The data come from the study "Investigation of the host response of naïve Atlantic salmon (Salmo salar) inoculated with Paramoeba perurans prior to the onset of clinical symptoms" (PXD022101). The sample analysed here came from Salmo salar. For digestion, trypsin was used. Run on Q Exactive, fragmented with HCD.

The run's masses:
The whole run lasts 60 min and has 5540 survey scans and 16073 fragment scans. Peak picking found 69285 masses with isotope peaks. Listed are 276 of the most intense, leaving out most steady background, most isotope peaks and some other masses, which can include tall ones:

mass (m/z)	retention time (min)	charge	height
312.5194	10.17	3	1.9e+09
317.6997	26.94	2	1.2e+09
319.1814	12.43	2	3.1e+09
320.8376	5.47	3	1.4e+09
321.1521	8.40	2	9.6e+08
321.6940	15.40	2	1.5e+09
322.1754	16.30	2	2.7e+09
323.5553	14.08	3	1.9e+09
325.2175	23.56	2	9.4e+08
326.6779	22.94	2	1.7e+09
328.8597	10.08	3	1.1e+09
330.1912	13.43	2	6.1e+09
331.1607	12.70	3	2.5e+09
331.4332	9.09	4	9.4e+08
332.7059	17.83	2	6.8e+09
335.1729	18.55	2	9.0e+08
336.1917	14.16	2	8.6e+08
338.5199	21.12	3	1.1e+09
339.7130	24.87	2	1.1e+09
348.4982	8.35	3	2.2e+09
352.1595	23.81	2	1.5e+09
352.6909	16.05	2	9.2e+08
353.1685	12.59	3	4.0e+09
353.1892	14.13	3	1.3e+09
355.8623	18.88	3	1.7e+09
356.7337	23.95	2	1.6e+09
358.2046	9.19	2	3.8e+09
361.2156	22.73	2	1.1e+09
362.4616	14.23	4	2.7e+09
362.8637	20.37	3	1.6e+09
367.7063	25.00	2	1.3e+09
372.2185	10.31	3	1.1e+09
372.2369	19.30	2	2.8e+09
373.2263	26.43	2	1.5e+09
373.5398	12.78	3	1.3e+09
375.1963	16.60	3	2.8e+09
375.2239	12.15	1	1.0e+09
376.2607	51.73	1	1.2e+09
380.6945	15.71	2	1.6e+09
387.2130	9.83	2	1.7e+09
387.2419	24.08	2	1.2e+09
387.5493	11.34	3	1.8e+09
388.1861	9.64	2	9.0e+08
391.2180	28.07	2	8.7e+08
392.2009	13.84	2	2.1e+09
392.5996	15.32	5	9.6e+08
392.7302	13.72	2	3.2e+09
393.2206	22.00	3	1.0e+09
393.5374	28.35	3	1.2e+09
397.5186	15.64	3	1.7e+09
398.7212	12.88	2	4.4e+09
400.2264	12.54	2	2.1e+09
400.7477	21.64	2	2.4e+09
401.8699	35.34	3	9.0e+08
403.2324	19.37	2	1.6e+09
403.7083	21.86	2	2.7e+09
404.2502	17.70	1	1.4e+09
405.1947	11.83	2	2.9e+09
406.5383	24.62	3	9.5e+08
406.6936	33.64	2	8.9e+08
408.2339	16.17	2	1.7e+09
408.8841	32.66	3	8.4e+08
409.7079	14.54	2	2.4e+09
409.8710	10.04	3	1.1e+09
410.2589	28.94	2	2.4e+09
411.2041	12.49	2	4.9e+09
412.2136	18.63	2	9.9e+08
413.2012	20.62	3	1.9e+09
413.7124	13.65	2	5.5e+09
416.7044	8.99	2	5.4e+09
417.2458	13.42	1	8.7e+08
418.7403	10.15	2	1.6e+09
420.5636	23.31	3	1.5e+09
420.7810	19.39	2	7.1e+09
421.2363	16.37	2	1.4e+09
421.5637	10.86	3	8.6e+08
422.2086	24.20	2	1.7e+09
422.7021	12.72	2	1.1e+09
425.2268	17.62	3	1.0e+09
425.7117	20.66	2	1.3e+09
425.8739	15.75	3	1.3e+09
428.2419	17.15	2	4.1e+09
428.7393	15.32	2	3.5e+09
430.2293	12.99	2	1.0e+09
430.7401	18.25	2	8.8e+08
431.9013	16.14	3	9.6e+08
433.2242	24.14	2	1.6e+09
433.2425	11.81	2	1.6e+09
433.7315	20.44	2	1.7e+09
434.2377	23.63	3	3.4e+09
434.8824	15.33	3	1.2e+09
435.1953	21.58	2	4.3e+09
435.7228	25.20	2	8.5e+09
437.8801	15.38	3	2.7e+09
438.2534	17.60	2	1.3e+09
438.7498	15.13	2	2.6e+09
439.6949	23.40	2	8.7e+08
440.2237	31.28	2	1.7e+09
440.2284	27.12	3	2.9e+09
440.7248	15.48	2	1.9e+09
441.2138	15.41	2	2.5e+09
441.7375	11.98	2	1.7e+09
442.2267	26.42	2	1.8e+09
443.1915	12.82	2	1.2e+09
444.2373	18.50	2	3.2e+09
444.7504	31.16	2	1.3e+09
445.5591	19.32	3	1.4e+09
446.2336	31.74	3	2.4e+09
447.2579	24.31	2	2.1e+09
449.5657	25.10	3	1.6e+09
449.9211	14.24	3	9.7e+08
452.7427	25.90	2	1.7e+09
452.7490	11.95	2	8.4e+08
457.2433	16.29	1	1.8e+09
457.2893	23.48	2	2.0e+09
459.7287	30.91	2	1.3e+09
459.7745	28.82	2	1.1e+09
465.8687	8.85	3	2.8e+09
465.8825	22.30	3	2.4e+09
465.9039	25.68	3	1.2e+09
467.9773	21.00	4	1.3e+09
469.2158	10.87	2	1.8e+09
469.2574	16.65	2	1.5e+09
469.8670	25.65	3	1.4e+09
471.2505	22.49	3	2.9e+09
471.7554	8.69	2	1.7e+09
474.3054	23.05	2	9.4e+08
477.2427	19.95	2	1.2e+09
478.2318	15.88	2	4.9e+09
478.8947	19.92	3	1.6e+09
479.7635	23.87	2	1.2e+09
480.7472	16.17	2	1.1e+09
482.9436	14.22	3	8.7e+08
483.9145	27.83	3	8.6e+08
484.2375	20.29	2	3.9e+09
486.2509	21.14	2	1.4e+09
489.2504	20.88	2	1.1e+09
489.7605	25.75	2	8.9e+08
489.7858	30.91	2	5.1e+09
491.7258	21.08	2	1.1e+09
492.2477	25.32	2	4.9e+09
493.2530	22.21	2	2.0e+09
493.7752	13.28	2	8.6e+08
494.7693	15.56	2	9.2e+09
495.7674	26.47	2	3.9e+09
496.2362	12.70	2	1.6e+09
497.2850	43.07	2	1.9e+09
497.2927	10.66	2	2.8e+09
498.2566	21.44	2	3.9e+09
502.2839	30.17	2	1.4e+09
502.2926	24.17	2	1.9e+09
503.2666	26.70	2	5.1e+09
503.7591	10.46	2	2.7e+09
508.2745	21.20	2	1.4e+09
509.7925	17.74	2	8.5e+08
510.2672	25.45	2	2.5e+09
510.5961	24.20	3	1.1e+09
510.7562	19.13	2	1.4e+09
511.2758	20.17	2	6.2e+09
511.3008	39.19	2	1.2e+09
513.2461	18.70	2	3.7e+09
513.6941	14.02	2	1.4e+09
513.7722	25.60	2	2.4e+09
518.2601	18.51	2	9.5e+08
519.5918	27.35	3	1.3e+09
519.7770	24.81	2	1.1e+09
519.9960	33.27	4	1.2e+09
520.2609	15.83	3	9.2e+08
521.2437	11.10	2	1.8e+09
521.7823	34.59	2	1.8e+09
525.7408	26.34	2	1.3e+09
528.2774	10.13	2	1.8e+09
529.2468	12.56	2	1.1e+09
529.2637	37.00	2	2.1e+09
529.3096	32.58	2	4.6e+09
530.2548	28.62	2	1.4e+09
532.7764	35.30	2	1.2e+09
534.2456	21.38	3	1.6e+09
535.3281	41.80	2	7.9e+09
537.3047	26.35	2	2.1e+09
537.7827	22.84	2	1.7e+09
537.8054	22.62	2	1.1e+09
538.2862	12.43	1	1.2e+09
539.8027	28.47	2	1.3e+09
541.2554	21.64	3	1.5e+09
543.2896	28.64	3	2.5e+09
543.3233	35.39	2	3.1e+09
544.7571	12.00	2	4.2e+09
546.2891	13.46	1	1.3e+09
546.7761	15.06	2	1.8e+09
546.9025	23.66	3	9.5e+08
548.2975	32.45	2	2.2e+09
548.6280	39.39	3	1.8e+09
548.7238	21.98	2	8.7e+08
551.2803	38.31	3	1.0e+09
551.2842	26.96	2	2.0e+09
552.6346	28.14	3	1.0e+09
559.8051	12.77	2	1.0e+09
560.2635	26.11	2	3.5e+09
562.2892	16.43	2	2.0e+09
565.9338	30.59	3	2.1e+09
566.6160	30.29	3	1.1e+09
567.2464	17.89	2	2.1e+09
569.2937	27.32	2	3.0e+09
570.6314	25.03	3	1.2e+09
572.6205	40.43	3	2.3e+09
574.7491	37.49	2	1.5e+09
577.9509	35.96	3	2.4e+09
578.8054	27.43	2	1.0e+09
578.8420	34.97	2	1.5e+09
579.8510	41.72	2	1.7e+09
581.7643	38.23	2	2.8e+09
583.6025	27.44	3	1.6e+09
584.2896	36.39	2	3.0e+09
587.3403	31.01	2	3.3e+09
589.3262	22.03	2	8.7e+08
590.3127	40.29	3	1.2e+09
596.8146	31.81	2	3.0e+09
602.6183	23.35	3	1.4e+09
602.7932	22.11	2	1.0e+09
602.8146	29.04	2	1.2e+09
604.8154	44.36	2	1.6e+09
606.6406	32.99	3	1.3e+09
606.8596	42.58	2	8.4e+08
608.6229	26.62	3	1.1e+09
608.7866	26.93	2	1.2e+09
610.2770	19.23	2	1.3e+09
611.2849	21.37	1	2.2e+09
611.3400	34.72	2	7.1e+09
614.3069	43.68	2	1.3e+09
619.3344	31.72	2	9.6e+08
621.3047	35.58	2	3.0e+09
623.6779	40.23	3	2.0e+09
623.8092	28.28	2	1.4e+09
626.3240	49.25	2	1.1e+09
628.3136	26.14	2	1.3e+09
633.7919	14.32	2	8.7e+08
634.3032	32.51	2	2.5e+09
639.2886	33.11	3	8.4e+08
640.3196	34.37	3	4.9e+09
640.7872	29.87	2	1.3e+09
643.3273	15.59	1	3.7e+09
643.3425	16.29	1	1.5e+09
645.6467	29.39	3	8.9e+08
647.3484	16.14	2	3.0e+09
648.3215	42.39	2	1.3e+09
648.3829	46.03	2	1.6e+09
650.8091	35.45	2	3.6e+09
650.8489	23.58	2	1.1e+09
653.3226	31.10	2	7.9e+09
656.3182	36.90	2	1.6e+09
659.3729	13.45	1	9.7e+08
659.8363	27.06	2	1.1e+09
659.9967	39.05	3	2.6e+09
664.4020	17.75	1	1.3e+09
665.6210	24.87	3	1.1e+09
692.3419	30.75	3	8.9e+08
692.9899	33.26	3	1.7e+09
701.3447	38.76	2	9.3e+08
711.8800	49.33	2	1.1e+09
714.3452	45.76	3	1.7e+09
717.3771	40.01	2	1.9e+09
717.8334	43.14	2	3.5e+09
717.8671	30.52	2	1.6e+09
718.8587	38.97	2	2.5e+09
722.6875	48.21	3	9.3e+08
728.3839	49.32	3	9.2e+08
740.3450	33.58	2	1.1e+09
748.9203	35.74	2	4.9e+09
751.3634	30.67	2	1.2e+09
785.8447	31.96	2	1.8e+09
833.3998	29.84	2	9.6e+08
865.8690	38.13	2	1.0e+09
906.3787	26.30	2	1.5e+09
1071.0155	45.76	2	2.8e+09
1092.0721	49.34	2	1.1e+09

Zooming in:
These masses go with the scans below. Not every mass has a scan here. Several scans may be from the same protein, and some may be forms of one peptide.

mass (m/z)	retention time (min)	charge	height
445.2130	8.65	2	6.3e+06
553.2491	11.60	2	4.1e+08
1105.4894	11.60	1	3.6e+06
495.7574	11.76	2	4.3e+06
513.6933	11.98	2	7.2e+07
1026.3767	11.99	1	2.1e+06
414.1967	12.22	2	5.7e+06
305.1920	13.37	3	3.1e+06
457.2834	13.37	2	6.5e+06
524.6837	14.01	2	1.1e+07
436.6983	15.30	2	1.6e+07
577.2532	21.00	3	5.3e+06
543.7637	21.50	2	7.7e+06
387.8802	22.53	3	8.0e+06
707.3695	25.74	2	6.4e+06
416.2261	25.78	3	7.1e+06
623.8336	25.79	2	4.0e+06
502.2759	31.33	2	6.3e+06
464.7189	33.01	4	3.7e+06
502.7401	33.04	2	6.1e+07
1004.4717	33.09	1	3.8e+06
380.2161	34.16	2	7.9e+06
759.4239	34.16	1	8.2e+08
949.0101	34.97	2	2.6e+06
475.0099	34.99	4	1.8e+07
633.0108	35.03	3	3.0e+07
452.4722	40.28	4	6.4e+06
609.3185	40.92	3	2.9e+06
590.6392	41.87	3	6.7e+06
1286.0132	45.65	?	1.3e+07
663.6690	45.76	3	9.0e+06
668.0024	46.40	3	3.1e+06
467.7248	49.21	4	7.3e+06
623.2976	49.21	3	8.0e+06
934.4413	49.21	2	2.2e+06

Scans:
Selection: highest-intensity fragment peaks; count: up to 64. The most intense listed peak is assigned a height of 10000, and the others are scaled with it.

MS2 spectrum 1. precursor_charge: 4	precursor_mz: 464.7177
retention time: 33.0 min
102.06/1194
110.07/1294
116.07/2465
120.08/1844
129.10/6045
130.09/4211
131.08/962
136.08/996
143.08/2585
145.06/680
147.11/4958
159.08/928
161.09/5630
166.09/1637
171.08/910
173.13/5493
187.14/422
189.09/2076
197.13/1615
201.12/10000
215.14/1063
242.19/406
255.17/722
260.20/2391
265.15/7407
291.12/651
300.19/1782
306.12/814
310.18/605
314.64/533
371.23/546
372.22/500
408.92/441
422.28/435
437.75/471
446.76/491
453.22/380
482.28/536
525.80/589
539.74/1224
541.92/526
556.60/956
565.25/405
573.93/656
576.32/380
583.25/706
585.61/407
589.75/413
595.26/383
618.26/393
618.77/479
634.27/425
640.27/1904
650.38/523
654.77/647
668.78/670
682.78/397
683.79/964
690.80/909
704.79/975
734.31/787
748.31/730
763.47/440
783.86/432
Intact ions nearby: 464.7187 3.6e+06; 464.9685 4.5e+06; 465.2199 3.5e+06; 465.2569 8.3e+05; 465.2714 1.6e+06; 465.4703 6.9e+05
Ion assignments: {"147.11": "y(1)", "260.20": "y(2)", "783.86": "y(14)++", "556.60": "y(15)+++", "585.61": "y(16)+++", "189.09": "b(2)", "734.31": "b(14)++", "129.10": "y(1)-H2O", "130.09": "y(1)-NH3", "242.19": "y(2)-H2O", "371.23": "y(3)-H2O", "171.08": "b(2)-H2O", "668.78": "b(13)-NH3++", "161.09": "a(2)", "102.06": "E immonium", "110.07": "H immonium", "120.08": "F immonium"}
Top candidate: TSTGNFLHVGVDSNELK + a calcium ion in place of two protons (+37.947 Da) (site open) (confidence 40%)
From: Complement C3 (LOC106595495, A0A1S3QRL5), if the peptide is right

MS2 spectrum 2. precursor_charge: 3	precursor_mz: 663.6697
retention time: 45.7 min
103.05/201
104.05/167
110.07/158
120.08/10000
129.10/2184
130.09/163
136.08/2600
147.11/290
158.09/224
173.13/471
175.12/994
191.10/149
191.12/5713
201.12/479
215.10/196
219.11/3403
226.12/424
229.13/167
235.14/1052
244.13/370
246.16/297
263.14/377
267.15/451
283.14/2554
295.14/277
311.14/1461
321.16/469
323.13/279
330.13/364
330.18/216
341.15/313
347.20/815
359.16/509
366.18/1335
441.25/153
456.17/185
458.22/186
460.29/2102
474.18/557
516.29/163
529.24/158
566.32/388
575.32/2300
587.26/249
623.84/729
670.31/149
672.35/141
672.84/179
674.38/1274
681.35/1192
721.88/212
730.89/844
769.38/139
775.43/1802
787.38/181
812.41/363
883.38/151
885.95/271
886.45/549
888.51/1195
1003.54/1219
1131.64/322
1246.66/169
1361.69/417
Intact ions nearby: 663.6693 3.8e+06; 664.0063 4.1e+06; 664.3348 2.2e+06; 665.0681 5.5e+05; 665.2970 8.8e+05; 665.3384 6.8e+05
Ion assignments: {"175.12": "y(1)", "246.16": "y(2)", "347.20": "y(3)", "460.29": "y(4)", "575.32": "y(5)", "674.38": "y(6)", "775.43": "y(7)", "888.51": "y(8)", "1003.54": "y(9)", "1131.64": "y(10)", "566.32": "y(10)++", "1246.66": "y(11)", "623.84": "y(11)++", "1361.69": "y(12)", "681.35": "y(12)++", "730.89": "y(13)++", "812.41": "y(14)++", "885.95": "y(15)++", "219.11": "b(2)", "366.18": "b(3)", "529.24": "b(4)", "158.09": "y(1)-NH3", "229.13": "y(2)-NH3", "330.18": "y(3)-NH3", "672.35": "y(12)-H2O++", "721.88": "y(13)-H2O++", "191.12": "a(2)", "173.13": "internal TV-CO", "201.12": "internal TV", "215.10": "internal VD", "235.14": "internal YV-CO", "244.13": "internal DK", "263.14": "internal YV", "267.15": "internal FF-CO", "283.14": "internal FY-CO", "295.14": "internal FF", "311.14": "internal FY", "330.13": "internal VDD", "359.16": "internal DDK", "474.18": "internal DDKD", "120.08": "F immonium", "136.08": "Y immonium", "672.84": "y(12)-H2O++ isotope", "886.45": "y(15)++ isotope"}
Top candidate: AFFYVDDKDLTVDITAR (confidence 99%)
From: Complement C3 (LOC106595495, A0A1S3QRL5)

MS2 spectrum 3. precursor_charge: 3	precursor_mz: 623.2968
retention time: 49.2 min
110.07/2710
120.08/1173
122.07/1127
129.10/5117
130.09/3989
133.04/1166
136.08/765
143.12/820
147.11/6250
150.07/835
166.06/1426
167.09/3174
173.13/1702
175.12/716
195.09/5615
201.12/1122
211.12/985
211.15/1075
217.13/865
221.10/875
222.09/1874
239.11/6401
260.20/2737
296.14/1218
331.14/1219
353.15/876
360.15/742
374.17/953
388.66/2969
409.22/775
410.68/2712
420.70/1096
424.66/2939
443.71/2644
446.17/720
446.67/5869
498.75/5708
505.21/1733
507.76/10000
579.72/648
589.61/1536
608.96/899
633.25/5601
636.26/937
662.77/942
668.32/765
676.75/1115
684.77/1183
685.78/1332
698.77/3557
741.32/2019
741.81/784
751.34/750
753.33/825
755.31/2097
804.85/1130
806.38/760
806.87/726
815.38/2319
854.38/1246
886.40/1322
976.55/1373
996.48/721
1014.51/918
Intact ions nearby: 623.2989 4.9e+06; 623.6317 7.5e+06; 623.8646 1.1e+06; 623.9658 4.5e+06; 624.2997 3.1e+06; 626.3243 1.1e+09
Ion assignments: {"147.11": "y(1)", "260.20": "y(2)", "976.55": "y(8)", "815.38": "y(14)++", "589.61": "y(15)+++", "239.11": "b(2)", "296.14": "b(3)", "409.22": "b(4)", "668.32": "b(6)", "446.67": "b(8)++", "633.25": "b(11)++", "698.77": "b(12)++", "755.31": "b(13)++", "804.85": "b(14)++", "129.10": "y(1)-H2O", "130.09": "y(1)-NH3", "806.38": "y(14)-H2O++", "806.87": "y(14)-NH3++", "221.10": "b(2)-H2O", "211.12": "a(2)", "331.14": "internal GIC[Carbamidomethyl]", "374.17": "internal PFE", "505.21": "internal PFEM", "110.07": "H immonium", "120.08": "F immonium", "133.04": "C(cam) immonium"}
Top candidate: THGIC[Carbamidomethyl]VADPFEMIVLK plus a calcium ion in place of two protons (+37.947 Da), site not determined (confidence 90%)
From: Complement C3 (LOC106595495, A0A1S3QRL5)

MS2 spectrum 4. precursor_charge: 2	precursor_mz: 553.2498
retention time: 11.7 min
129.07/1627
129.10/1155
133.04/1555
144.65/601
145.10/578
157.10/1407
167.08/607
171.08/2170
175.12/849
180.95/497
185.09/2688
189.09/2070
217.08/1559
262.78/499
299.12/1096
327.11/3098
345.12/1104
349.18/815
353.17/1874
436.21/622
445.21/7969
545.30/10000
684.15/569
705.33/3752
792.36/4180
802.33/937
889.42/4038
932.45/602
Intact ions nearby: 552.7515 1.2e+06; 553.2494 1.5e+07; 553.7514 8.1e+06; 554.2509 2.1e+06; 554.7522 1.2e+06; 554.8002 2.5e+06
Ion assignments: {"175.12": "y(1)", "349.18": "y(3)", "545.30": "y(5)", "705.33": "y(6)", "353.17": "y(6)++", "792.36": "y(7)", "889.42": "y(8)", "445.21": "y(8)++", "217.08": "b(2)", "436.21": "y(8)-H2O++", "189.09": "a(2)", "157.10": "internal PS-CO", "167.08": "internal PS-H2O", "185.09": "internal PS", "327.11": "internal PSC[Carbamidomethyl]-H2O", "345.12": "internal PSC[Carbamidomethyl]", "133.04": "C(cam) immonium"}
Top candidate: TDPSC[Carbamidomethyl]PVSSR (confidence 99%)
From: Complement C3 (LOC106595495, A0A1S3QRL5)

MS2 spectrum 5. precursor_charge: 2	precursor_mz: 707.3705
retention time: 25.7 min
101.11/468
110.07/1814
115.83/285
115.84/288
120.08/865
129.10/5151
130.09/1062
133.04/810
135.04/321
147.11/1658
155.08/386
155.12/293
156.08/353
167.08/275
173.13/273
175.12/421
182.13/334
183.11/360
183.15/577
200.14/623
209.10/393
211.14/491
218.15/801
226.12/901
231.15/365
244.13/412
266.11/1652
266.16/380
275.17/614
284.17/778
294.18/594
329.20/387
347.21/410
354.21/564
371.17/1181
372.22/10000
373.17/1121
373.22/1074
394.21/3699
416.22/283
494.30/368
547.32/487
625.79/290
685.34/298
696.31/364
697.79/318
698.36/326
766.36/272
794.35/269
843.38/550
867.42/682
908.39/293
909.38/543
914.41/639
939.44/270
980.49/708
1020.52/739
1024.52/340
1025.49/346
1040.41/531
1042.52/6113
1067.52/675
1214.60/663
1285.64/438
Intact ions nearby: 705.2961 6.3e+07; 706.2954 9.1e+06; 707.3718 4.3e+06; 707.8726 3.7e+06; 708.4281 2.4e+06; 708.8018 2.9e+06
Ion assignments: {"147.11": "y(1)", "218.15": "y(2)", "275.17": "y(3)", "372.22": "y(4)", "867.42": "y(9)", "980.49": "y(10)", "1067.52": "y(11)", "1214.60": "y(12)", "1285.64": "y(13)", "200.14": "b(2)", "347.21": "b(3)", "547.32": "b(5)", "1042.52": "b(10)", "129.10": "y(1)-H2O", "130.09": "y(1)-NH3", "354.21": "y(4)-H2O", "182.13": "b(2)-H2O", "183.11": "b(2)-NH3", "329.20": "b(3)-H2O", "416.22": "b(4)-H2O", "1025.49": "b(10)-NH3", "101.11": "a(1)", "698.36": "prec-H2O++", "155.08": "internal PG", "226.12": "internal PGA", "120.08": "F immonium"}
Top candidate: KAFSLTVTGDPGAK, carrying a sodium ion in place of a proton (+21.982 Da) at an undetermined site (confidence 90%)
From: Complement C3 (LOC106595495, A0A1S3QRL5)

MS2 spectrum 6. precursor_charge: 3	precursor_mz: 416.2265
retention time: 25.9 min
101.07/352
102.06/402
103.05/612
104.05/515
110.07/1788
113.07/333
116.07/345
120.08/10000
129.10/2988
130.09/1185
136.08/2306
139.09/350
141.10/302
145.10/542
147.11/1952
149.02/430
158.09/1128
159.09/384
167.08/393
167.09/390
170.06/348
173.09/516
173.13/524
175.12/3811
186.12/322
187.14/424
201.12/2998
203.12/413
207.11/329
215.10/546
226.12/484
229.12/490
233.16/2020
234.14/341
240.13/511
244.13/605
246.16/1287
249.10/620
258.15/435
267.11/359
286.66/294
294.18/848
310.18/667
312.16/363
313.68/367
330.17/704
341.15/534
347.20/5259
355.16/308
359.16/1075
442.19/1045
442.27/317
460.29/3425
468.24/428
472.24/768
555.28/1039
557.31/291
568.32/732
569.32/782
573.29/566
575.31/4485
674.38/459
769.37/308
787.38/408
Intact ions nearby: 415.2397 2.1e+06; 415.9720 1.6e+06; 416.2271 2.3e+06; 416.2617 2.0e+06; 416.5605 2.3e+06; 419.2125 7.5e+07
Compared with scan 2, this peptide measures about 742.33 Da lighter. The peaks in common include that scan's y(1), y(2), y(3), y(4), y(5) and y(6).
Ion assignments: {"175.12": "y(1)", "246.16": "y(2)", "347.20": "y(3)", "460.29": "y(4)", "575.31": "y(5)", "674.38": "y(6)", "244.13": "b(2)", "359.16": "b(3)", "472.24": "b(4)", "573.29": "b(5)", "787.38": "b(7)", "158.09": "y(1)-NH3", "330.17": "y(3)-NH3", "442.27": "y(4)-H2O", "557.31": "y(5)-H2O", "226.12": "b(2)-H2O", "341.15": "b(3)-H2O", "555.28": "b(5)-H2O", "769.37": "b(7)-H2O"}
Top candidate: DKDLTVDITAR (confidence 99%)
From: Complement C3 (LOC106595495, A0A1S3QRL5)

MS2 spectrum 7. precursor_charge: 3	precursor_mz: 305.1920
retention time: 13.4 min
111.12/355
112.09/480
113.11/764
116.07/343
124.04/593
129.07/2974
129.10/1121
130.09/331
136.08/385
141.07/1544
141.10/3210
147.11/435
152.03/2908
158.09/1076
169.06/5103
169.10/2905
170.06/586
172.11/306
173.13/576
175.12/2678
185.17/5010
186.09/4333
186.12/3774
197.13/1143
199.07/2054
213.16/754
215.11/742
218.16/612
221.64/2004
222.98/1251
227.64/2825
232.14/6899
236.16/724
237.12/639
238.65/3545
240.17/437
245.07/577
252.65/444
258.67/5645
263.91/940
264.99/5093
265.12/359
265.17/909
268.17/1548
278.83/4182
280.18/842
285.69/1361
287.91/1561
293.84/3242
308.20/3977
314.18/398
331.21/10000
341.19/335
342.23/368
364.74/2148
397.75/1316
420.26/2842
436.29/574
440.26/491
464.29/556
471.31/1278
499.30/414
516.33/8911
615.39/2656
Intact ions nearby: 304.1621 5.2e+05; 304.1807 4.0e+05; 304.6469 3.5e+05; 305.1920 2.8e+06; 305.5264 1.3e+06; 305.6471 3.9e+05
Ion assignments: {"175.12": "y(1)", "232.14": "y(2)", "331.21": "y(3)", "516.33": "y(4)", "258.67": "y(4)++", "615.39": "y(5)", "308.20": "y(5)++", "364.74": "y(6)++", "186.09": "b(2)", "215.11": "y(2)-NH3", "314.18": "y(3)-NH3", "499.30": "y(4)-NH3", "420.26": "y(7)-NH3++", "169.06": "b(2)-NH3", "158.09": "a(2)", "185.17": "internal LV-CO", "213.16": "internal LV", "112.09": "R-NH3 immonium"}
Top candidate: GQLVK[Carbamidomethyl]VGR (confidence 90%)
From: Complement C3 (LOC106595495, A0A1S3QRL5)

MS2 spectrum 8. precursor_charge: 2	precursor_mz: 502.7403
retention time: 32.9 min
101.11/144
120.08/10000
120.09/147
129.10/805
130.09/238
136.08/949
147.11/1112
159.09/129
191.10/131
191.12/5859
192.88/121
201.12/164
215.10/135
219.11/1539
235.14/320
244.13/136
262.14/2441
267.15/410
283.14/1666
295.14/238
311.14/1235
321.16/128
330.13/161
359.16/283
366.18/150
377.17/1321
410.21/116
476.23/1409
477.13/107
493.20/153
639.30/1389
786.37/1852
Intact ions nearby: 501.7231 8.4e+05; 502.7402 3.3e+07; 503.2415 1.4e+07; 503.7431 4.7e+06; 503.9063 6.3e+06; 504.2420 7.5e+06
Against scan 2, the neutral mass is about 984.52 Da lighter. The peaks in common include scan 2's b(2) and b(3). Shifted by that mass: that scan's y(11) to 262.14 (y(2) here), y(12) to 377.17 (y(3) here).
Ion assignments: {"147.11": "y(1)", "262.14": "y(2)", "377.17": "y(3)", "476.23": "y(4)", "639.30": "y(5)", "786.37": "y(6)", "219.11": "b(2)", "366.18": "b(3)", "129.10": "y(1)-H2O", "130.09": "y(1)-NH3", "244.13": "y(2)-H2O", "359.16": "y(3)-H2O", "191.12": "a(2)", "215.10": "internal VD", "267.15": "internal FF-CO", "283.14": "internal FY-CO", "295.14": "internal FF", "311.14": "internal FY", "330.13": "internal VDD", "410.21": "internal FYV", "101.11": "K immonium", "120.08": "F immonium", "136.08": "Y immonium"}
Top candidate: AFFYVDDK (confidence 99%)
From: Complement C3 (LOC106595495, A0A1S3QRL5)

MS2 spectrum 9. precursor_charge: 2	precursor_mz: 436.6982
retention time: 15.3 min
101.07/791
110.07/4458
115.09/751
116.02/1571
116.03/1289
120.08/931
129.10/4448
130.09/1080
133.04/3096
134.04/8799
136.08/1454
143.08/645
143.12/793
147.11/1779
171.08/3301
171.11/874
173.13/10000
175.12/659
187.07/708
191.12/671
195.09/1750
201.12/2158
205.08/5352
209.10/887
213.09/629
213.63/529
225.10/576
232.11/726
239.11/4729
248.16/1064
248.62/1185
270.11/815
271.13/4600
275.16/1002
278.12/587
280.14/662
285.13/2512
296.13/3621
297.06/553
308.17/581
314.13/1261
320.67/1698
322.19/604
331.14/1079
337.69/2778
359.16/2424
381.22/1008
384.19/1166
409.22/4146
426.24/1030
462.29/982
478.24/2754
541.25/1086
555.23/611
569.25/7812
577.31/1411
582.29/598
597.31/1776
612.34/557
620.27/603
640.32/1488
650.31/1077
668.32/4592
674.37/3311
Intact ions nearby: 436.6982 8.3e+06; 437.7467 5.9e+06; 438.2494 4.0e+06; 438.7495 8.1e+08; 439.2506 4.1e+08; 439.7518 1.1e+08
Relative to scan 3, the neutral mass is about 995.49 Da lighter. The peaks in common include scan 3's b(2), b(3), b(4) and b(6).
Ion assignments: {"134.04": "y(1)", "205.08": "y(2)", "239.11": "b(2)", "296.13": "b(3)", "409.22": "b(4)", "569.25": "b(5)", "285.13": "b(5)++", "668.32": "b(6)", "116.03": "y(1)-H2O", "187.07": "y(2)-H2O", "278.12": "b(3)-H2O", "650.31": "b(6)-H2O", "381.22": "a(4)", "541.25": "a(5)", "640.32": "a(6)", "308.17": "internal HGI", "331.14": "internal GIC[Carbamidomethyl]", "110.07": "H immonium", "133.04": "C(cam) immonium"}
Top candidate: THGIC[Carbamidomethyl]VAD (confidence 99%)
From: Complement C3 (LOC106595495, A0A1S3QRL5)

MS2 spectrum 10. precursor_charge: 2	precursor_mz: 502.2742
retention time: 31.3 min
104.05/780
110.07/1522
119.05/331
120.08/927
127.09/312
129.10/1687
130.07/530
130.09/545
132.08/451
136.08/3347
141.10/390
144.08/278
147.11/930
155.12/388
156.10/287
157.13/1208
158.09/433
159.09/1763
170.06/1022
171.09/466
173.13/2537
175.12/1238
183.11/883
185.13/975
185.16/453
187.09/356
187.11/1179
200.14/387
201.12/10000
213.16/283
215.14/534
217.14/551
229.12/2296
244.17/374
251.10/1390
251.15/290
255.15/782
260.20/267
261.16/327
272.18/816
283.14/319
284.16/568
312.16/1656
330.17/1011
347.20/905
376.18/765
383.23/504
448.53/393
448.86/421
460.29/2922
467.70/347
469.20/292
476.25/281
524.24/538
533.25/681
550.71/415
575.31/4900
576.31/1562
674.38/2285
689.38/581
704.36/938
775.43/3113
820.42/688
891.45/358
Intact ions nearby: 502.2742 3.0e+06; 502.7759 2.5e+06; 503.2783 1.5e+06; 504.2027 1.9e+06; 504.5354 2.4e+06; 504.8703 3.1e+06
Compared with scan 6, the neutral mass is about 243.12 Da lighter. The peaks in common include scan 6's y(1), y(3), y(4), y(5) and y(6). Shifted by that mass: scan 6's b(4) to 229.12 (b(2) here), b(5) to 330.17 (b(3) here).
Ion assignments: {"175.12": "y(1)", "347.20": "y(3)", "460.29": "y(4)", "575.31": "y(5)", "674.38": "y(6)", "775.43": "y(7)", "229.12": "b(2)", "330.17": "b(3)", "158.09": "y(1)-NH3", "312.16": "b(3)-H2O", "201.12": "a(2)", "215.14": "internal LT"}
Top candidate: DLTVDITAR (confidence 99%)
From: Complement C3 (LOC106595495, A0A1S3QRL5)

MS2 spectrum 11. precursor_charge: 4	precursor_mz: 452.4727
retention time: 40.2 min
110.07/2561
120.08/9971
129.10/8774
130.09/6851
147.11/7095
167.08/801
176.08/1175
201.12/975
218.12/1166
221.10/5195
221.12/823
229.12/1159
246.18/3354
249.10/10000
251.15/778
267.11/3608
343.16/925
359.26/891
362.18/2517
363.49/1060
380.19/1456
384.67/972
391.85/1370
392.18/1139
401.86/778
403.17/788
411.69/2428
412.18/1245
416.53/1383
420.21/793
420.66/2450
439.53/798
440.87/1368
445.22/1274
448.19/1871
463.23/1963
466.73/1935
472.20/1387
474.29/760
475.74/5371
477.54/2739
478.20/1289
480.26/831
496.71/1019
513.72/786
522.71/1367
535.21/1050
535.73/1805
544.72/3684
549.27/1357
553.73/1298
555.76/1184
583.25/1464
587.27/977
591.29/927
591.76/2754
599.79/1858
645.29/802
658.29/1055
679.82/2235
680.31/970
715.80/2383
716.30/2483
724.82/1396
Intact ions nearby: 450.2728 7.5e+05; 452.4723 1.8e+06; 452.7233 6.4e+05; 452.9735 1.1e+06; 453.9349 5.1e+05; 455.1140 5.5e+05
Ion assignments: no assignments
Top candidate: unassigned

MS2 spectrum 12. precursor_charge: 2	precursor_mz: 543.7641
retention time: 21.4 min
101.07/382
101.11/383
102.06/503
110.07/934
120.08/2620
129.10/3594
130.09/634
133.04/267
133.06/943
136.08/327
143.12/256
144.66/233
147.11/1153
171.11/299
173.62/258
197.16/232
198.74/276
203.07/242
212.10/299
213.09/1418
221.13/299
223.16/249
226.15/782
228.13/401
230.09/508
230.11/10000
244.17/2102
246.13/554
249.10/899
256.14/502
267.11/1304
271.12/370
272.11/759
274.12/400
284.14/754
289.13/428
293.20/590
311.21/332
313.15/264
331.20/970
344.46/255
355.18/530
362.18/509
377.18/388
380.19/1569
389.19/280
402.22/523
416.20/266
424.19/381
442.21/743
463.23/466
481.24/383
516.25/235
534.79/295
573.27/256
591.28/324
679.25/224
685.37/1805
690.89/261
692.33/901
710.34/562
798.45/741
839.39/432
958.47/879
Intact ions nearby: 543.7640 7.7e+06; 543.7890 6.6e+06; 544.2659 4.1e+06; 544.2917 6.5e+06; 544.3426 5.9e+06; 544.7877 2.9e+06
Ion assignments: {"133.06": "y(1)", "230.11": "y(2)", "377.18": "y(3)", "267.11": "b(2)", "380.19": "b(3)", "481.24": "b(4)", "710.34": "b(6)", "212.10": "y(2)-H2O", "213.09": "y(2)-NH3", "249.10": "b(2)-H2O", "362.18": "b(3)-H2O", "463.23": "b(4)-H2O", "591.28": "b(5)-H2O", "692.33": "b(6)-H2O", "102.06": "a(1)", "101.07": "Q immonium", "110.07": "H immonium", "120.08": "F immonium"}
Top candidate: EHITQTFPN (confidence 99%)
From: Complement C3 (LOC106595495, A0A1S3QRL5)

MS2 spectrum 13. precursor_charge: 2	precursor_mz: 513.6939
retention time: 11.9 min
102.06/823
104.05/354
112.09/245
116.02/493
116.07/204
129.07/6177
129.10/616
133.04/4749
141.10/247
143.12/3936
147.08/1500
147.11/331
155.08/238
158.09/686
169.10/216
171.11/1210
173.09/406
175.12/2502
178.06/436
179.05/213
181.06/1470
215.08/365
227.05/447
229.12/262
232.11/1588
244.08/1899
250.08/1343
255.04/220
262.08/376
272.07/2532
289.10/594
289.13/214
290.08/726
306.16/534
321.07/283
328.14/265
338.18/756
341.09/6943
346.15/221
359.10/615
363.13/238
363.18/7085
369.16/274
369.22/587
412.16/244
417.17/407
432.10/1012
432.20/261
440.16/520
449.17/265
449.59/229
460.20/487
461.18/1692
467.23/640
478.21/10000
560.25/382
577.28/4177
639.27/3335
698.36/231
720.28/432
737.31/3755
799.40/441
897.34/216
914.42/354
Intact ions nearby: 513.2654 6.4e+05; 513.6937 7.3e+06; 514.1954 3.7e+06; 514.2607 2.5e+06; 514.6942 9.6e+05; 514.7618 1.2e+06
Ion assignments: {"175.12": "y(1)", "306.16": "y(2)", "363.18": "y(3)", "478.21": "y(4)", "577.28": "y(5)", "737.31": "y(6)", "369.16": "y(6)++", "897.34": "y(7)", "449.17": "y(7)++", "290.08": "b(2)", "158.09": "y(1)-NH3", "289.13": "y(2)-NH3", "346.15": "y(3)-NH3", "460.20": "y(4)-H2O", "461.18": "y(4)-NH3", "560.25": "y(5)-NH3", "720.28": "y(6)-NH3", "440.16": "y(7)-H2O++", "272.07": "b(2)-H2O", "432.10": "b(3)-H2O", "102.06": "a(1)", "262.08": "a(2)", "321.07": "internal C[Carbamidomethyl]C[Carbamidomethyl]", "104.05": "M immonium", "112.09": "R-NH3 immonium", "133.04": "C(cam) immonium"}
Top candidate: EC[Carbamidomethyl]C[Carbamidomethyl]VDGMR (confidence 99%)
From: Complement C3 (LOC106595495, A0A1S3QRL5)

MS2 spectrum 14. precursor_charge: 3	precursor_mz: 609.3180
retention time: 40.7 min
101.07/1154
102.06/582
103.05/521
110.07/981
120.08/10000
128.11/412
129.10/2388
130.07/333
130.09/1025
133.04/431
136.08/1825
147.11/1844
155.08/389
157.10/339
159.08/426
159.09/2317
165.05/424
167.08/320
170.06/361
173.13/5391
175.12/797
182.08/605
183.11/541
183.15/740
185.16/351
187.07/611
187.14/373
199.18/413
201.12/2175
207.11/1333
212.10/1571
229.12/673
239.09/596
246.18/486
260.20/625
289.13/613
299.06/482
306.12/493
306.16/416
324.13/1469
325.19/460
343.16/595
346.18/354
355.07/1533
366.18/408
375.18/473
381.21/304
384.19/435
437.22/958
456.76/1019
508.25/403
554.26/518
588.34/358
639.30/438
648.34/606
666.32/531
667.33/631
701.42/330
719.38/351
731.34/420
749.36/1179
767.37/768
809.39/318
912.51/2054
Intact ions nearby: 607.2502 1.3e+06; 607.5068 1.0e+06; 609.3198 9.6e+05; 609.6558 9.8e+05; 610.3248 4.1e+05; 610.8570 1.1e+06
Ion assignments: {"147.11": "y(1)", "246.18": "y(2)", "588.34": "y(5)", "701.42": "y(6)", "912.51": "y(8)", "456.76": "y(8)++", "187.07": "b(1)", "324.13": "b(2)", "437.22": "b(3)", "666.32": "b(5)", "767.37": "b(6)", "384.19": "b(6)++", "129.10": "y(1)-H2O", "130.09": "y(1)-NH3", "306.12": "b(2)-H2O", "749.36": "b(6)-H2O", "375.18": "b(6)-H2O++", "159.08": "a(1)", "201.12": "internal DL-CO", "212.10": "internal PN", "229.12": "internal DL", "325.19": "internal PNI", "343.16": "internal IND", "554.26": "internal PNIND", "101.07": "Q immonium", "102.06": "E immonium", "110.07": "H immonium", "120.08": "F immonium"}
Top candidate: [Carbamidomethyl]-EHITQTFPNINDLVK (confidence 65%) / EH[Carbamidomethyl]ITQTFPNINDLVK (confidence 20%)
The peaks do not settle the modification site.
From: Complement C3 (LOC106595495, A0A1S3QRL5)

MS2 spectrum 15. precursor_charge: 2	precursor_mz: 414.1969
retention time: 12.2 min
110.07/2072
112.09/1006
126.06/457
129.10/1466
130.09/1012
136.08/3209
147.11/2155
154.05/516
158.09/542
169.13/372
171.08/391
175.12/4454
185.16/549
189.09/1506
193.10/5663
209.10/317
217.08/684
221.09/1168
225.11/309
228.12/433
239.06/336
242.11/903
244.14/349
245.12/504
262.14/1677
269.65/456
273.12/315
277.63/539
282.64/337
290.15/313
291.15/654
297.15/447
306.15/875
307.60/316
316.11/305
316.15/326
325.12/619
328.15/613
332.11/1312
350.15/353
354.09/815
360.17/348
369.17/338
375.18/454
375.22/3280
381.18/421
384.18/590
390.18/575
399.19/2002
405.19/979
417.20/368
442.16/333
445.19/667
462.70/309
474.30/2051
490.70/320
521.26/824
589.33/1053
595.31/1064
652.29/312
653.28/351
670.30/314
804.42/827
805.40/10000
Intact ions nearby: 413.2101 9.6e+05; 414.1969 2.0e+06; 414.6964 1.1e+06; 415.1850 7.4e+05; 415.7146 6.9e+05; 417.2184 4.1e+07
Ion assignments: {"175.12": "y(1)", "474.30": "y(4)", "589.33": "y(5)", "239.06": "b(2)", "354.09": "b(3)", "653.28": "b(6)", "158.09": "y(1)-NH3", "244.14": "y(2)-H2O", "245.12": "y(2)-NH3", "405.19": "prec-H2O++", "112.09": "R-NH3 immonium"}
Top candidate: SEDIVSR and a sodium ion in place of a proton (+21.982 Da), position not fixed by the fragments (confidence 85%)
From: Complement C3 (LOC106595495, A0A1S3QRL5)

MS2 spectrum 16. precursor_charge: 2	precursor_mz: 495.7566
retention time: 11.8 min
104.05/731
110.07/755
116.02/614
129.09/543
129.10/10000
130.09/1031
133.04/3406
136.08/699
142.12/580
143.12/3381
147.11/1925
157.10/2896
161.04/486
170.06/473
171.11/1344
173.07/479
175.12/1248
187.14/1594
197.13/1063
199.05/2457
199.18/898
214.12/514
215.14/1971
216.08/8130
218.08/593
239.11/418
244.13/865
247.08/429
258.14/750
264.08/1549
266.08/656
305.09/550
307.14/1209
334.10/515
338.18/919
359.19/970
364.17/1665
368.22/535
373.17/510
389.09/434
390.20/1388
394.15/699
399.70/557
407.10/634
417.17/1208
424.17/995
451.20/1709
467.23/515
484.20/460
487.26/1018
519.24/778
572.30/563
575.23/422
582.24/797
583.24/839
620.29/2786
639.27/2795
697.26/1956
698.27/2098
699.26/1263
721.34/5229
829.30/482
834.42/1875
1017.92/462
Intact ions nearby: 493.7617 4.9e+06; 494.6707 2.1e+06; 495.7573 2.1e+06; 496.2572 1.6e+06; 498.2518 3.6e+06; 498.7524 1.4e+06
Ion assignments: {"147.11": "y(1)", "390.20": "y(3)", "519.24": "y(4)", "620.29": "y(5)", "721.34": "y(6)", "834.42": "y(7)", "157.10": "b(2)", "130.09": "y(1)-NH3", "258.14": "y(2)-H2O", "373.17": "y(3)-NH3", "129.10": "a(2)"}
Top candidate: GVITTENEK (confidence 99%)
From: Complement C3 (LOC106595495, A0A1S3QRL5)

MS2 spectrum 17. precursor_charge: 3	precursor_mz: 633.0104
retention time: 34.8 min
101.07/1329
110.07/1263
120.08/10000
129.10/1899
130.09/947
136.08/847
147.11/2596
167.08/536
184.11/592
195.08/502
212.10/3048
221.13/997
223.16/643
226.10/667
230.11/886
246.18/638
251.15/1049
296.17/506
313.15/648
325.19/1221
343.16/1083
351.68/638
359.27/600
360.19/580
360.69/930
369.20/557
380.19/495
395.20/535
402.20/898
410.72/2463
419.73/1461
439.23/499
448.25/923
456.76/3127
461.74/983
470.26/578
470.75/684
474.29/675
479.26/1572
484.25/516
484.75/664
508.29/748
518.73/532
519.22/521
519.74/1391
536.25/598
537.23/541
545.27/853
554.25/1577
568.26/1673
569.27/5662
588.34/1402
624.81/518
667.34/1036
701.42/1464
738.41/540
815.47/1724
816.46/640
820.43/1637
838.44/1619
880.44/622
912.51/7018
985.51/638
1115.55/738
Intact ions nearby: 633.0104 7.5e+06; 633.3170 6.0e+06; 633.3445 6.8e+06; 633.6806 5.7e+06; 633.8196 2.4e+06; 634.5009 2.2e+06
Ion assignments: {"147.11": "y(1)", "246.18": "y(2)", "359.27": "y(3)", "474.29": "y(4)", "588.34": "y(5)", "701.42": "y(6)", "815.47": "y(7)", "912.51": "y(8)", "456.76": "y(8)++", "820.43": "y(14)++", "395.20": "b(3)", "508.29": "b(4)", "369.20": "b(6)++", "838.44": "b(7)", "419.73": "b(7)++", "985.51": "b(8)", "129.10": "y(1)-H2O", "130.09": "y(1)-NH3", "448.25": "y(8)-NH3++", "296.17": "b(5)-H2O++", "360.19": "b(6)-H2O++", "360.69": "b(6)-NH3++", "410.72": "b(7)-H2O++", "484.25": "b(8)-H2O++", "484.75": "b(8)-NH3++", "184.11": "internal PN-CO", "212.10": "internal PN", "223.16": "internal HI-CO", "230.11": "internal TQ", "251.15": "internal HI", "325.19": "internal PNI", "343.16": "internal IND", "380.19": "internal EHI", "439.23": "internal PNIN", "667.34": "internal PNINDL", "101.07": "Q immonium", "110.07": "H immonium", "120.08": "F immonium"}
Top candidate: KEHITQTFPNINDLVK (confidence 99%)
From: Complement C3 (LOC106595495, A0A1S3QRL5)

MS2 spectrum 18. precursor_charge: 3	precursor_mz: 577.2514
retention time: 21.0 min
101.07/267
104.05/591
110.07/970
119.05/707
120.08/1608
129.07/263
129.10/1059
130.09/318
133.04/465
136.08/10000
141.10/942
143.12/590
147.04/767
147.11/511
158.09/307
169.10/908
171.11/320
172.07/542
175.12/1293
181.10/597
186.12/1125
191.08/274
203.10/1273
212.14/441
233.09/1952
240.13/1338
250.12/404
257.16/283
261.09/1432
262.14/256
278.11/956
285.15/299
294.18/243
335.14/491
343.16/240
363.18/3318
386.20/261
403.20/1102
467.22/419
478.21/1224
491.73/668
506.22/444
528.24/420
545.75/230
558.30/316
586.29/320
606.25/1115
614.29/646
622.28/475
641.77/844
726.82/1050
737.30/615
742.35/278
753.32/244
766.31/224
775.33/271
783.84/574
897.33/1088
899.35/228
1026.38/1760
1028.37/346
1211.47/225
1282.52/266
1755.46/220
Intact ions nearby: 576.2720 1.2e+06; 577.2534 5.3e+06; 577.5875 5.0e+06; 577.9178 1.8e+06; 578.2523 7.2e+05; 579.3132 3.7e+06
Against scan 13, the neutral mass is about 703.36 Da heavier. Recurring here: scan 13's y(1), y(3), y(4), y(6) and y(7).
Ion assignments: {"175.12": "y(1)", "363.18": "y(3)", "478.21": "y(4)", "737.30": "y(6)", "897.33": "y(7)", "1026.38": "y(8)", "606.25": "y(9)++", "1282.52": "y(10)", "641.77": "y(10)++", "726.82": "y(12)++", "783.84": "y(13)++", "278.11": "b(2)", "335.14": "b(3)", "158.09": "y(1)-NH3", "775.33": "y(13)-NH3++", "261.09": "b(2)-NH3", "250.12": "a(2)", "143.12": "internal GL-CO", "171.11": "internal GL", "172.07": "internal NG", "257.16": "internal AK[Carbamidomethyl]", "285.15": "internal NGL", "386.20": "internal AK[Carbamidomethyl]E", "104.05": "M immonium", "133.04": "C(cam) immonium", "136.08": "Y immonium"}
Top candidate: YNGLAK[Carbamidomethyl]EC[Carbamidomethyl]C[Carbamidomethyl]VDGMR (confidence 90%)
From: Complement C3 (LOC106595495, A0A1S3QRL5)

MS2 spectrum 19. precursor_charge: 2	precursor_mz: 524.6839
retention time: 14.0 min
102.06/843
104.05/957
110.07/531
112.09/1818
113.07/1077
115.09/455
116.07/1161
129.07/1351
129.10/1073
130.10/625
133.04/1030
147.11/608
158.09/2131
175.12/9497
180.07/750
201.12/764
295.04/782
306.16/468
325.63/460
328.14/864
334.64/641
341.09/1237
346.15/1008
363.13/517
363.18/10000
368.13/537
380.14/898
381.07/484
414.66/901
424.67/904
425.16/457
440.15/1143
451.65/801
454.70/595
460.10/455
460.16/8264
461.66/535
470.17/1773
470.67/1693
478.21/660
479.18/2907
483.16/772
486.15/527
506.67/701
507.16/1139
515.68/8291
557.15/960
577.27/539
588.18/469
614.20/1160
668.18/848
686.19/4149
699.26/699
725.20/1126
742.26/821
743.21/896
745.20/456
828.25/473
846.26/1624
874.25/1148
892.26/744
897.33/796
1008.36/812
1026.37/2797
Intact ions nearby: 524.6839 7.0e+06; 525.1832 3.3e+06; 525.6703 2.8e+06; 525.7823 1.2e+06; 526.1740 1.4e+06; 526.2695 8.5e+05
Relative to scan 13, this peptide measures about 21.98 Da heavier. Recurring here: that scan's y(1), y(2), y(3), y(4) and y(5).
Ion assignments: {"175.12": "y(1)", "306.16": "y(2)", "363.18": "y(3)", "478.21": "y(4)", "577.27": "y(5)", "686.19": "b(5)", "743.21": "b(6)", "874.25": "b(7)", "158.09": "y(1)-NH3", "346.15": "y(3)-NH3", "668.18": "b(5)-H2O", "725.20": "b(6)-H2O", "846.26": "a(7)", "515.68": "prec-H2O++", "104.05": "M immonium", "112.09": "R-NH3 immonium", "133.04": "C(cam) immonium"}
Top candidate: EC[Carbamidomethyl]C[Carbamidomethyl]VDGMR with a sodium ion in place of a proton (+21.982 Da); the site is not settled (confidence 90%)
From: Complement C3 (LOC106595495, A0A1S3QRL5)

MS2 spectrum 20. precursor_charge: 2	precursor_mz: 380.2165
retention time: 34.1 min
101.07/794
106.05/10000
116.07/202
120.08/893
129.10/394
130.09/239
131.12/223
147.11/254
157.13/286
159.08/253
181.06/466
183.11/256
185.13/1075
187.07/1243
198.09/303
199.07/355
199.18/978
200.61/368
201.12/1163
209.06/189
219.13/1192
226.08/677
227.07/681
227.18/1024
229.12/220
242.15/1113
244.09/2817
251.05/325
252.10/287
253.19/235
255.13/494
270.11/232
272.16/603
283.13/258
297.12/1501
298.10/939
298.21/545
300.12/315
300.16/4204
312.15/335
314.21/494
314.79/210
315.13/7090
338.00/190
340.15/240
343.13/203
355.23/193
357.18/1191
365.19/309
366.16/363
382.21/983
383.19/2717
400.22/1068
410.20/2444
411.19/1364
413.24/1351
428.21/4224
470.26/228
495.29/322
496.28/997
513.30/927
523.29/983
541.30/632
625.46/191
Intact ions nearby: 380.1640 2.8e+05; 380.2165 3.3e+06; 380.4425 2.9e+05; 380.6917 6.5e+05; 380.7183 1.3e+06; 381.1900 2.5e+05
Ion assignments: {"106.05": "y(1)", "219.13": "y(2)", "244.09": "b(2)", "315.13": "b(3)", "428.21": "b(4)", "541.30": "b(5)", "201.12": "y(2)-H2O", "314.21": "y(3)-H2O", "226.08": "b(2)-H2O", "227.07": "b(2)-NH3", "297.12": "b(3)-H2O", "298.10": "b(3)-NH3", "410.20": "b(4)-H2O", "411.19": "b(4)-NH3", "523.29": "b(5)-H2O", "101.07": "a(1)", "400.22": "a(4)", "513.30": "a(5)", "157.13": "internal AL-CO", "159.08": "internal DA-CO", "185.13": "internal AL", "187.07": "internal DA", "199.18": "internal LL-CO", "227.18": "internal LL", "298.21": "internal ALL", "300.16": "internal DAL", "413.24": "internal DALL"}
Top candidate: QDALLLS (confidence 98%)
From: Complement C3 (LOC106595495, A0A1S3QRL5)

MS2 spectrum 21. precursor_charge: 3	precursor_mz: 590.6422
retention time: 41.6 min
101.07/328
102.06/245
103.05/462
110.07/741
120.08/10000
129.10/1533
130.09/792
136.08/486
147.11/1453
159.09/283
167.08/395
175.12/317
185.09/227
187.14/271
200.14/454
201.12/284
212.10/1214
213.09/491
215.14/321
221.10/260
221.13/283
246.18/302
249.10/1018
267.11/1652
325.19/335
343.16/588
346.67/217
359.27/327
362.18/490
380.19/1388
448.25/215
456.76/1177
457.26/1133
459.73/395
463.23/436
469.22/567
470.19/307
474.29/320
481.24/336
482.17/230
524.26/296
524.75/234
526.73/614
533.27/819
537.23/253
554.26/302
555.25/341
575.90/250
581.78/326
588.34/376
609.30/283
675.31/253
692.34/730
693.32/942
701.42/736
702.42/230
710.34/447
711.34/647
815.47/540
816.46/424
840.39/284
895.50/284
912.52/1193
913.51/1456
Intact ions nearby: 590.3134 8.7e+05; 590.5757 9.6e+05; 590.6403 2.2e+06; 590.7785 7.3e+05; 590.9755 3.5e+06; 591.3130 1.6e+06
Ion assignments: {"147.11": "y(1)", "246.18": "y(2)", "359.27": "y(3)", "474.29": "y(4)", "588.34": "y(5)", "701.42": "y(6)", "815.47": "y(7)", "912.52": "y(8)", "456.76": "y(8)++", "267.11": "b(2)", "380.19": "b(3)", "481.24": "b(4)", "609.30": "b(5)", "710.34": "b(6)", "129.10": "y(1)-H2O", "130.09": "y(1)-NH3", "895.50": "y(8)-NH3", "448.25": "y(8)-NH3++", "249.10": "b(2)-H2O", "362.18": "b(3)-H2O", "463.23": "b(4)-H2O", "692.34": "b(6)-H2O", "693.32": "b(6)-NH3", "346.67": "b(6)-H2O++", "840.39": "b(7)-NH3", "102.06": "a(1)", "187.14": "internal IT-CO", "212.10": "internal PN", "215.14": "internal IT", "325.19": "internal PNI", "343.16": "internal IND", "554.26": "internal PNIND", "101.07": "Q immonium", "110.07": "H immonium", "120.08": "F immonium"}
Top candidate: EHITQTFPNINDLVK via the M+1 peak (confidence 50%) / EHITQTFPN[Deamidated]INDLVK (confidence 30%) / EHITQ[Deamidated]TFPNINDLVK (confidence 5%)
From: Complement C3 (LOC106595495, A0A1S3QRL5)

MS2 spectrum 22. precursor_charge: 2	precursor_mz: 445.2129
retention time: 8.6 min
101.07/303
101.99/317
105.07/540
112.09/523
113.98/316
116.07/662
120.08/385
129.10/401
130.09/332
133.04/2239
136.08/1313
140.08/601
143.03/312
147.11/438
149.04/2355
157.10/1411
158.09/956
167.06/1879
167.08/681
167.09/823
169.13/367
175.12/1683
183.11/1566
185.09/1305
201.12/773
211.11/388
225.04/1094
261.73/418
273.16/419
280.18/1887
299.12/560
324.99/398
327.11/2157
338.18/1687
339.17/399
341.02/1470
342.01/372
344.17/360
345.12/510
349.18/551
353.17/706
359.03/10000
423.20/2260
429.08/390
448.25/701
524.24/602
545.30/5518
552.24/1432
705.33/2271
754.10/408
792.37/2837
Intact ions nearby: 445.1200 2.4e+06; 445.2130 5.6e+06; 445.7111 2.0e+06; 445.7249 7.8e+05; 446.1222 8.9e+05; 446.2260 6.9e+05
Compared with scan 4, this peptide measures about 216.07 Da lighter. The peaks in common include that scan's y(1), y(3), y(5), y(6), y(6)++ and y(7).
Ion assignments: {"175.12": "y(1)", "349.18": "y(3)", "448.25": "y(4)", "545.30": "y(5)", "273.16": "y(5)++", "705.33": "y(6)", "353.17": "y(6)++", "792.37": "y(7)", "185.09": "b(2)", "345.12": "b(3)", "158.09": "y(1)-NH3", "344.17": "y(6)-H2O++", "167.08": "b(2)-H2O", "327.11": "b(3)-H2O", "157.10": "a(2)", "112.09": "R-NH3 immonium", "133.04": "C(cam) immonium"}
Top candidate: PSC[Carbamidomethyl]PVSSR (confidence 99%)
From: Complement C3 (LOC106595495, A0A1S3QRL5)

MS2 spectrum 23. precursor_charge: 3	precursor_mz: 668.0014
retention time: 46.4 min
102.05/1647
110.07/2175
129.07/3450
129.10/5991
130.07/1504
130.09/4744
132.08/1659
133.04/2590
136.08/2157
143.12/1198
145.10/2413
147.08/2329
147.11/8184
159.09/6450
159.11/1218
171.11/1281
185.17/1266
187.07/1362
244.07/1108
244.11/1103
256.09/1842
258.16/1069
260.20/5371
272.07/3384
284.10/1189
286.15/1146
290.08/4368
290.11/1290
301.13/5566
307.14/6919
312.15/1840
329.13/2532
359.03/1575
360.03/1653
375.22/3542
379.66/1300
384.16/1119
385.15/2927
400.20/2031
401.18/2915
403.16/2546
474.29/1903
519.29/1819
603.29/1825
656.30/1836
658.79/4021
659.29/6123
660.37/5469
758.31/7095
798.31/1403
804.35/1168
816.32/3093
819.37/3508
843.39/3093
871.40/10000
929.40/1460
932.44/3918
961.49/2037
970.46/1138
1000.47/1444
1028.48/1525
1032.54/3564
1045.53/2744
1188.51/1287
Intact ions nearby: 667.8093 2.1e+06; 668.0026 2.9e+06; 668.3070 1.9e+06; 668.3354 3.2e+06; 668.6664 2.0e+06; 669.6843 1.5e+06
Ion assignments: {"147.11": "y(1)", "260.20": "y(2)", "375.22": "y(3)", "474.29": "y(4)", "660.37": "y(5)", "961.49": "y(8)", "1032.54": "y(9)", "301.13": "b(2)", "400.20": "b(3)", "758.31": "b(7)", "379.66": "b(7)++", "871.40": "b(8)", "970.46": "b(9)", "129.10": "y(1)-H2O", "130.09": "y(1)-NH3", "129.07": "internal GA", "143.12": "internal VA-CO", "171.11": "internal VA", "187.07": "internal AD", "258.16": "internal VW-CO", "286.15": "internal VW", "401.18": "internal WVD", "110.07": "H immonium", "136.08": "Y immonium", "159.09": "W immonium"}
Top candidate: YHVGADDLVADSVWVDIK (confidence 99%)
From: Complement C3 (LOC106595495, A0A1S3QRL5)

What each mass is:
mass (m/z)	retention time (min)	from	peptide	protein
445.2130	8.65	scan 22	PSC[Carbamidomethyl]PVSSR	Complement C3 (A0A1S3QRL5)
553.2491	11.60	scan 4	TDPSC[Carbamidomethyl]PVSSR	Complement C3 (A0A1S3QRL5)
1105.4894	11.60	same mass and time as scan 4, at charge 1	TDPSC[Carbamidomethyl]PVSSR	Complement C3 (A0A1S3QRL5)
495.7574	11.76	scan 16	GVITTENEK	Complement C3 (A0A1S3QRL5)
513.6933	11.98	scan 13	EC[Carbamidomethyl]C[Carbamidomethyl]VDGMR	Complement C3 (A0A1S3QRL5)
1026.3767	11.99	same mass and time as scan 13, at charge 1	EC[Carbamidomethyl]C[Carbamidomethyl]VDGMR	Complement C3 (A0A1S3QRL5)
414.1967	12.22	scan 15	SEDIVSR with a sodium ion in place of a proton (+21.982 Da) (unlocalised)	Complement C3 (A0A1S3QRL5)
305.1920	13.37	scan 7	GQLVK[Carbamidomethyl]VGR	Complement C3 (A0A1S3QRL5)
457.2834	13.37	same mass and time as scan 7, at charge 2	GQLVK[Carbamidomethyl]VGR	Complement C3 (A0A1S3QRL5)
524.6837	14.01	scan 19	EC[Carbamidomethyl]C[Carbamidomethyl]VDGMR plus a sodium ion in place of a proton (+21.982 Da), site not determined	Complement C3 (A0A1S3QRL5)
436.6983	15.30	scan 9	THGIC[Carbamidomethyl]VAD	Complement C3 (A0A1S3QRL5)
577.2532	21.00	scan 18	YNGLAK[Carbamidomethyl]EC[Carbamidomethyl]C[Carbamidomethyl]VDGMR	Complement C3 (A0A1S3QRL5)
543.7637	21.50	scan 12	EHITQTFPN	Complement C3 (A0A1S3QRL5)
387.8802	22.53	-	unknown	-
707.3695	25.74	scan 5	KAFSLTVTGDPGAK and a sodium ion in place of a proton (+21.982 Da), position not fixed by the fragments	Complement C3 (A0A1S3QRL5)
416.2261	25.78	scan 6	DKDLTVDITAR	Complement C3 (A0A1S3QRL5)
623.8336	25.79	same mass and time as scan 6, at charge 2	DKDLTVDITAR	Complement C3 (A0A1S3QRL5)
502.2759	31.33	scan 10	DLTVDITAR	Complement C3 (A0A1S3QRL5)
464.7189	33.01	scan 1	TSTGNFLHVGVDSNELK, carrying a calcium ion in place of two protons (+37.947 Da) at an undetermined site (only a guess)	Complement C3 (A0A1S3QRL5), if the peptide is right
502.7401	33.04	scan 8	AFFYVDDK	Complement C3 (A0A1S3QRL5)
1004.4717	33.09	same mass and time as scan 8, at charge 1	AFFYVDDK	Complement C3 (A0A1S3QRL5)
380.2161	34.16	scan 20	QDALLLS	Complement C3 (A0A1S3QRL5)
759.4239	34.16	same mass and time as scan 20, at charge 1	QDALLLS	Complement C3 (A0A1S3QRL5)
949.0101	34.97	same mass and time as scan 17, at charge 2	KEHITQTFPNINDLVK	Complement C3 (A0A1S3QRL5)
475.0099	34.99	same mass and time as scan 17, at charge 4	KEHITQTFPNINDLVK	Complement C3 (A0A1S3QRL5)
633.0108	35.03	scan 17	KEHITQTFPNINDLVK	Complement C3 (A0A1S3QRL5)
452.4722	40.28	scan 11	unknown	-
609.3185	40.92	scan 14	[Carbamidomethyl]-EHITQTFPNINDLVK (site uncertain)	Complement C3 (A0A1S3QRL5)
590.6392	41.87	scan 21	EHITQTFPNINDLVK via the M+1 peak (modification uncertain)	Complement C3 (A0A1S3QRL5)
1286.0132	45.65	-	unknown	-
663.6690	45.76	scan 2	AFFYVDDKDLTVDITAR	Complement C3 (A0A1S3QRL5)
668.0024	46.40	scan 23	YHVGADDLVADSVWVDIK	Complement C3 (A0A1S3QRL5)
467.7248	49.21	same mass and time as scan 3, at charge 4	THGIC[Carbamidomethyl]VADPFEMIVLK, carrying a calcium ion in place of two protons (+37.947 Da) at an undetermined site	Complement C3 (A0A1S3QRL5)
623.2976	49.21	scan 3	THGIC[Carbamidomethyl]VADPFEMIVLK with a calcium ion in place of two protons (+37.947 Da); the site is not settled	Complement C3 (A0A1S3QRL5)
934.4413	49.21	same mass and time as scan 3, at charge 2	THGIC[Carbamidomethyl]VADPFEMIVLK with a calcium ion in place of two protons (+37.947 Da) (unlocalised)	Complement C3 (A0A1S3QRL5)

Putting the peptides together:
- Scans 2, 3, 4, 5, 6, 7, 8, 9, 10, 12, 13, 14, 15, 16, 17, 18, 19, 20, 21, 22 and 23: 19 peptides of Complement C3 (LOC106595495, A0A1S3QRL5). These scans cover residues 256-272, 288-296, 319-334, 505-512, 541-558, 580-593, 659-668, 686-699, 740-746, 759-765 and 817-832 of its 1664 residues. Scan 1 may belong here too.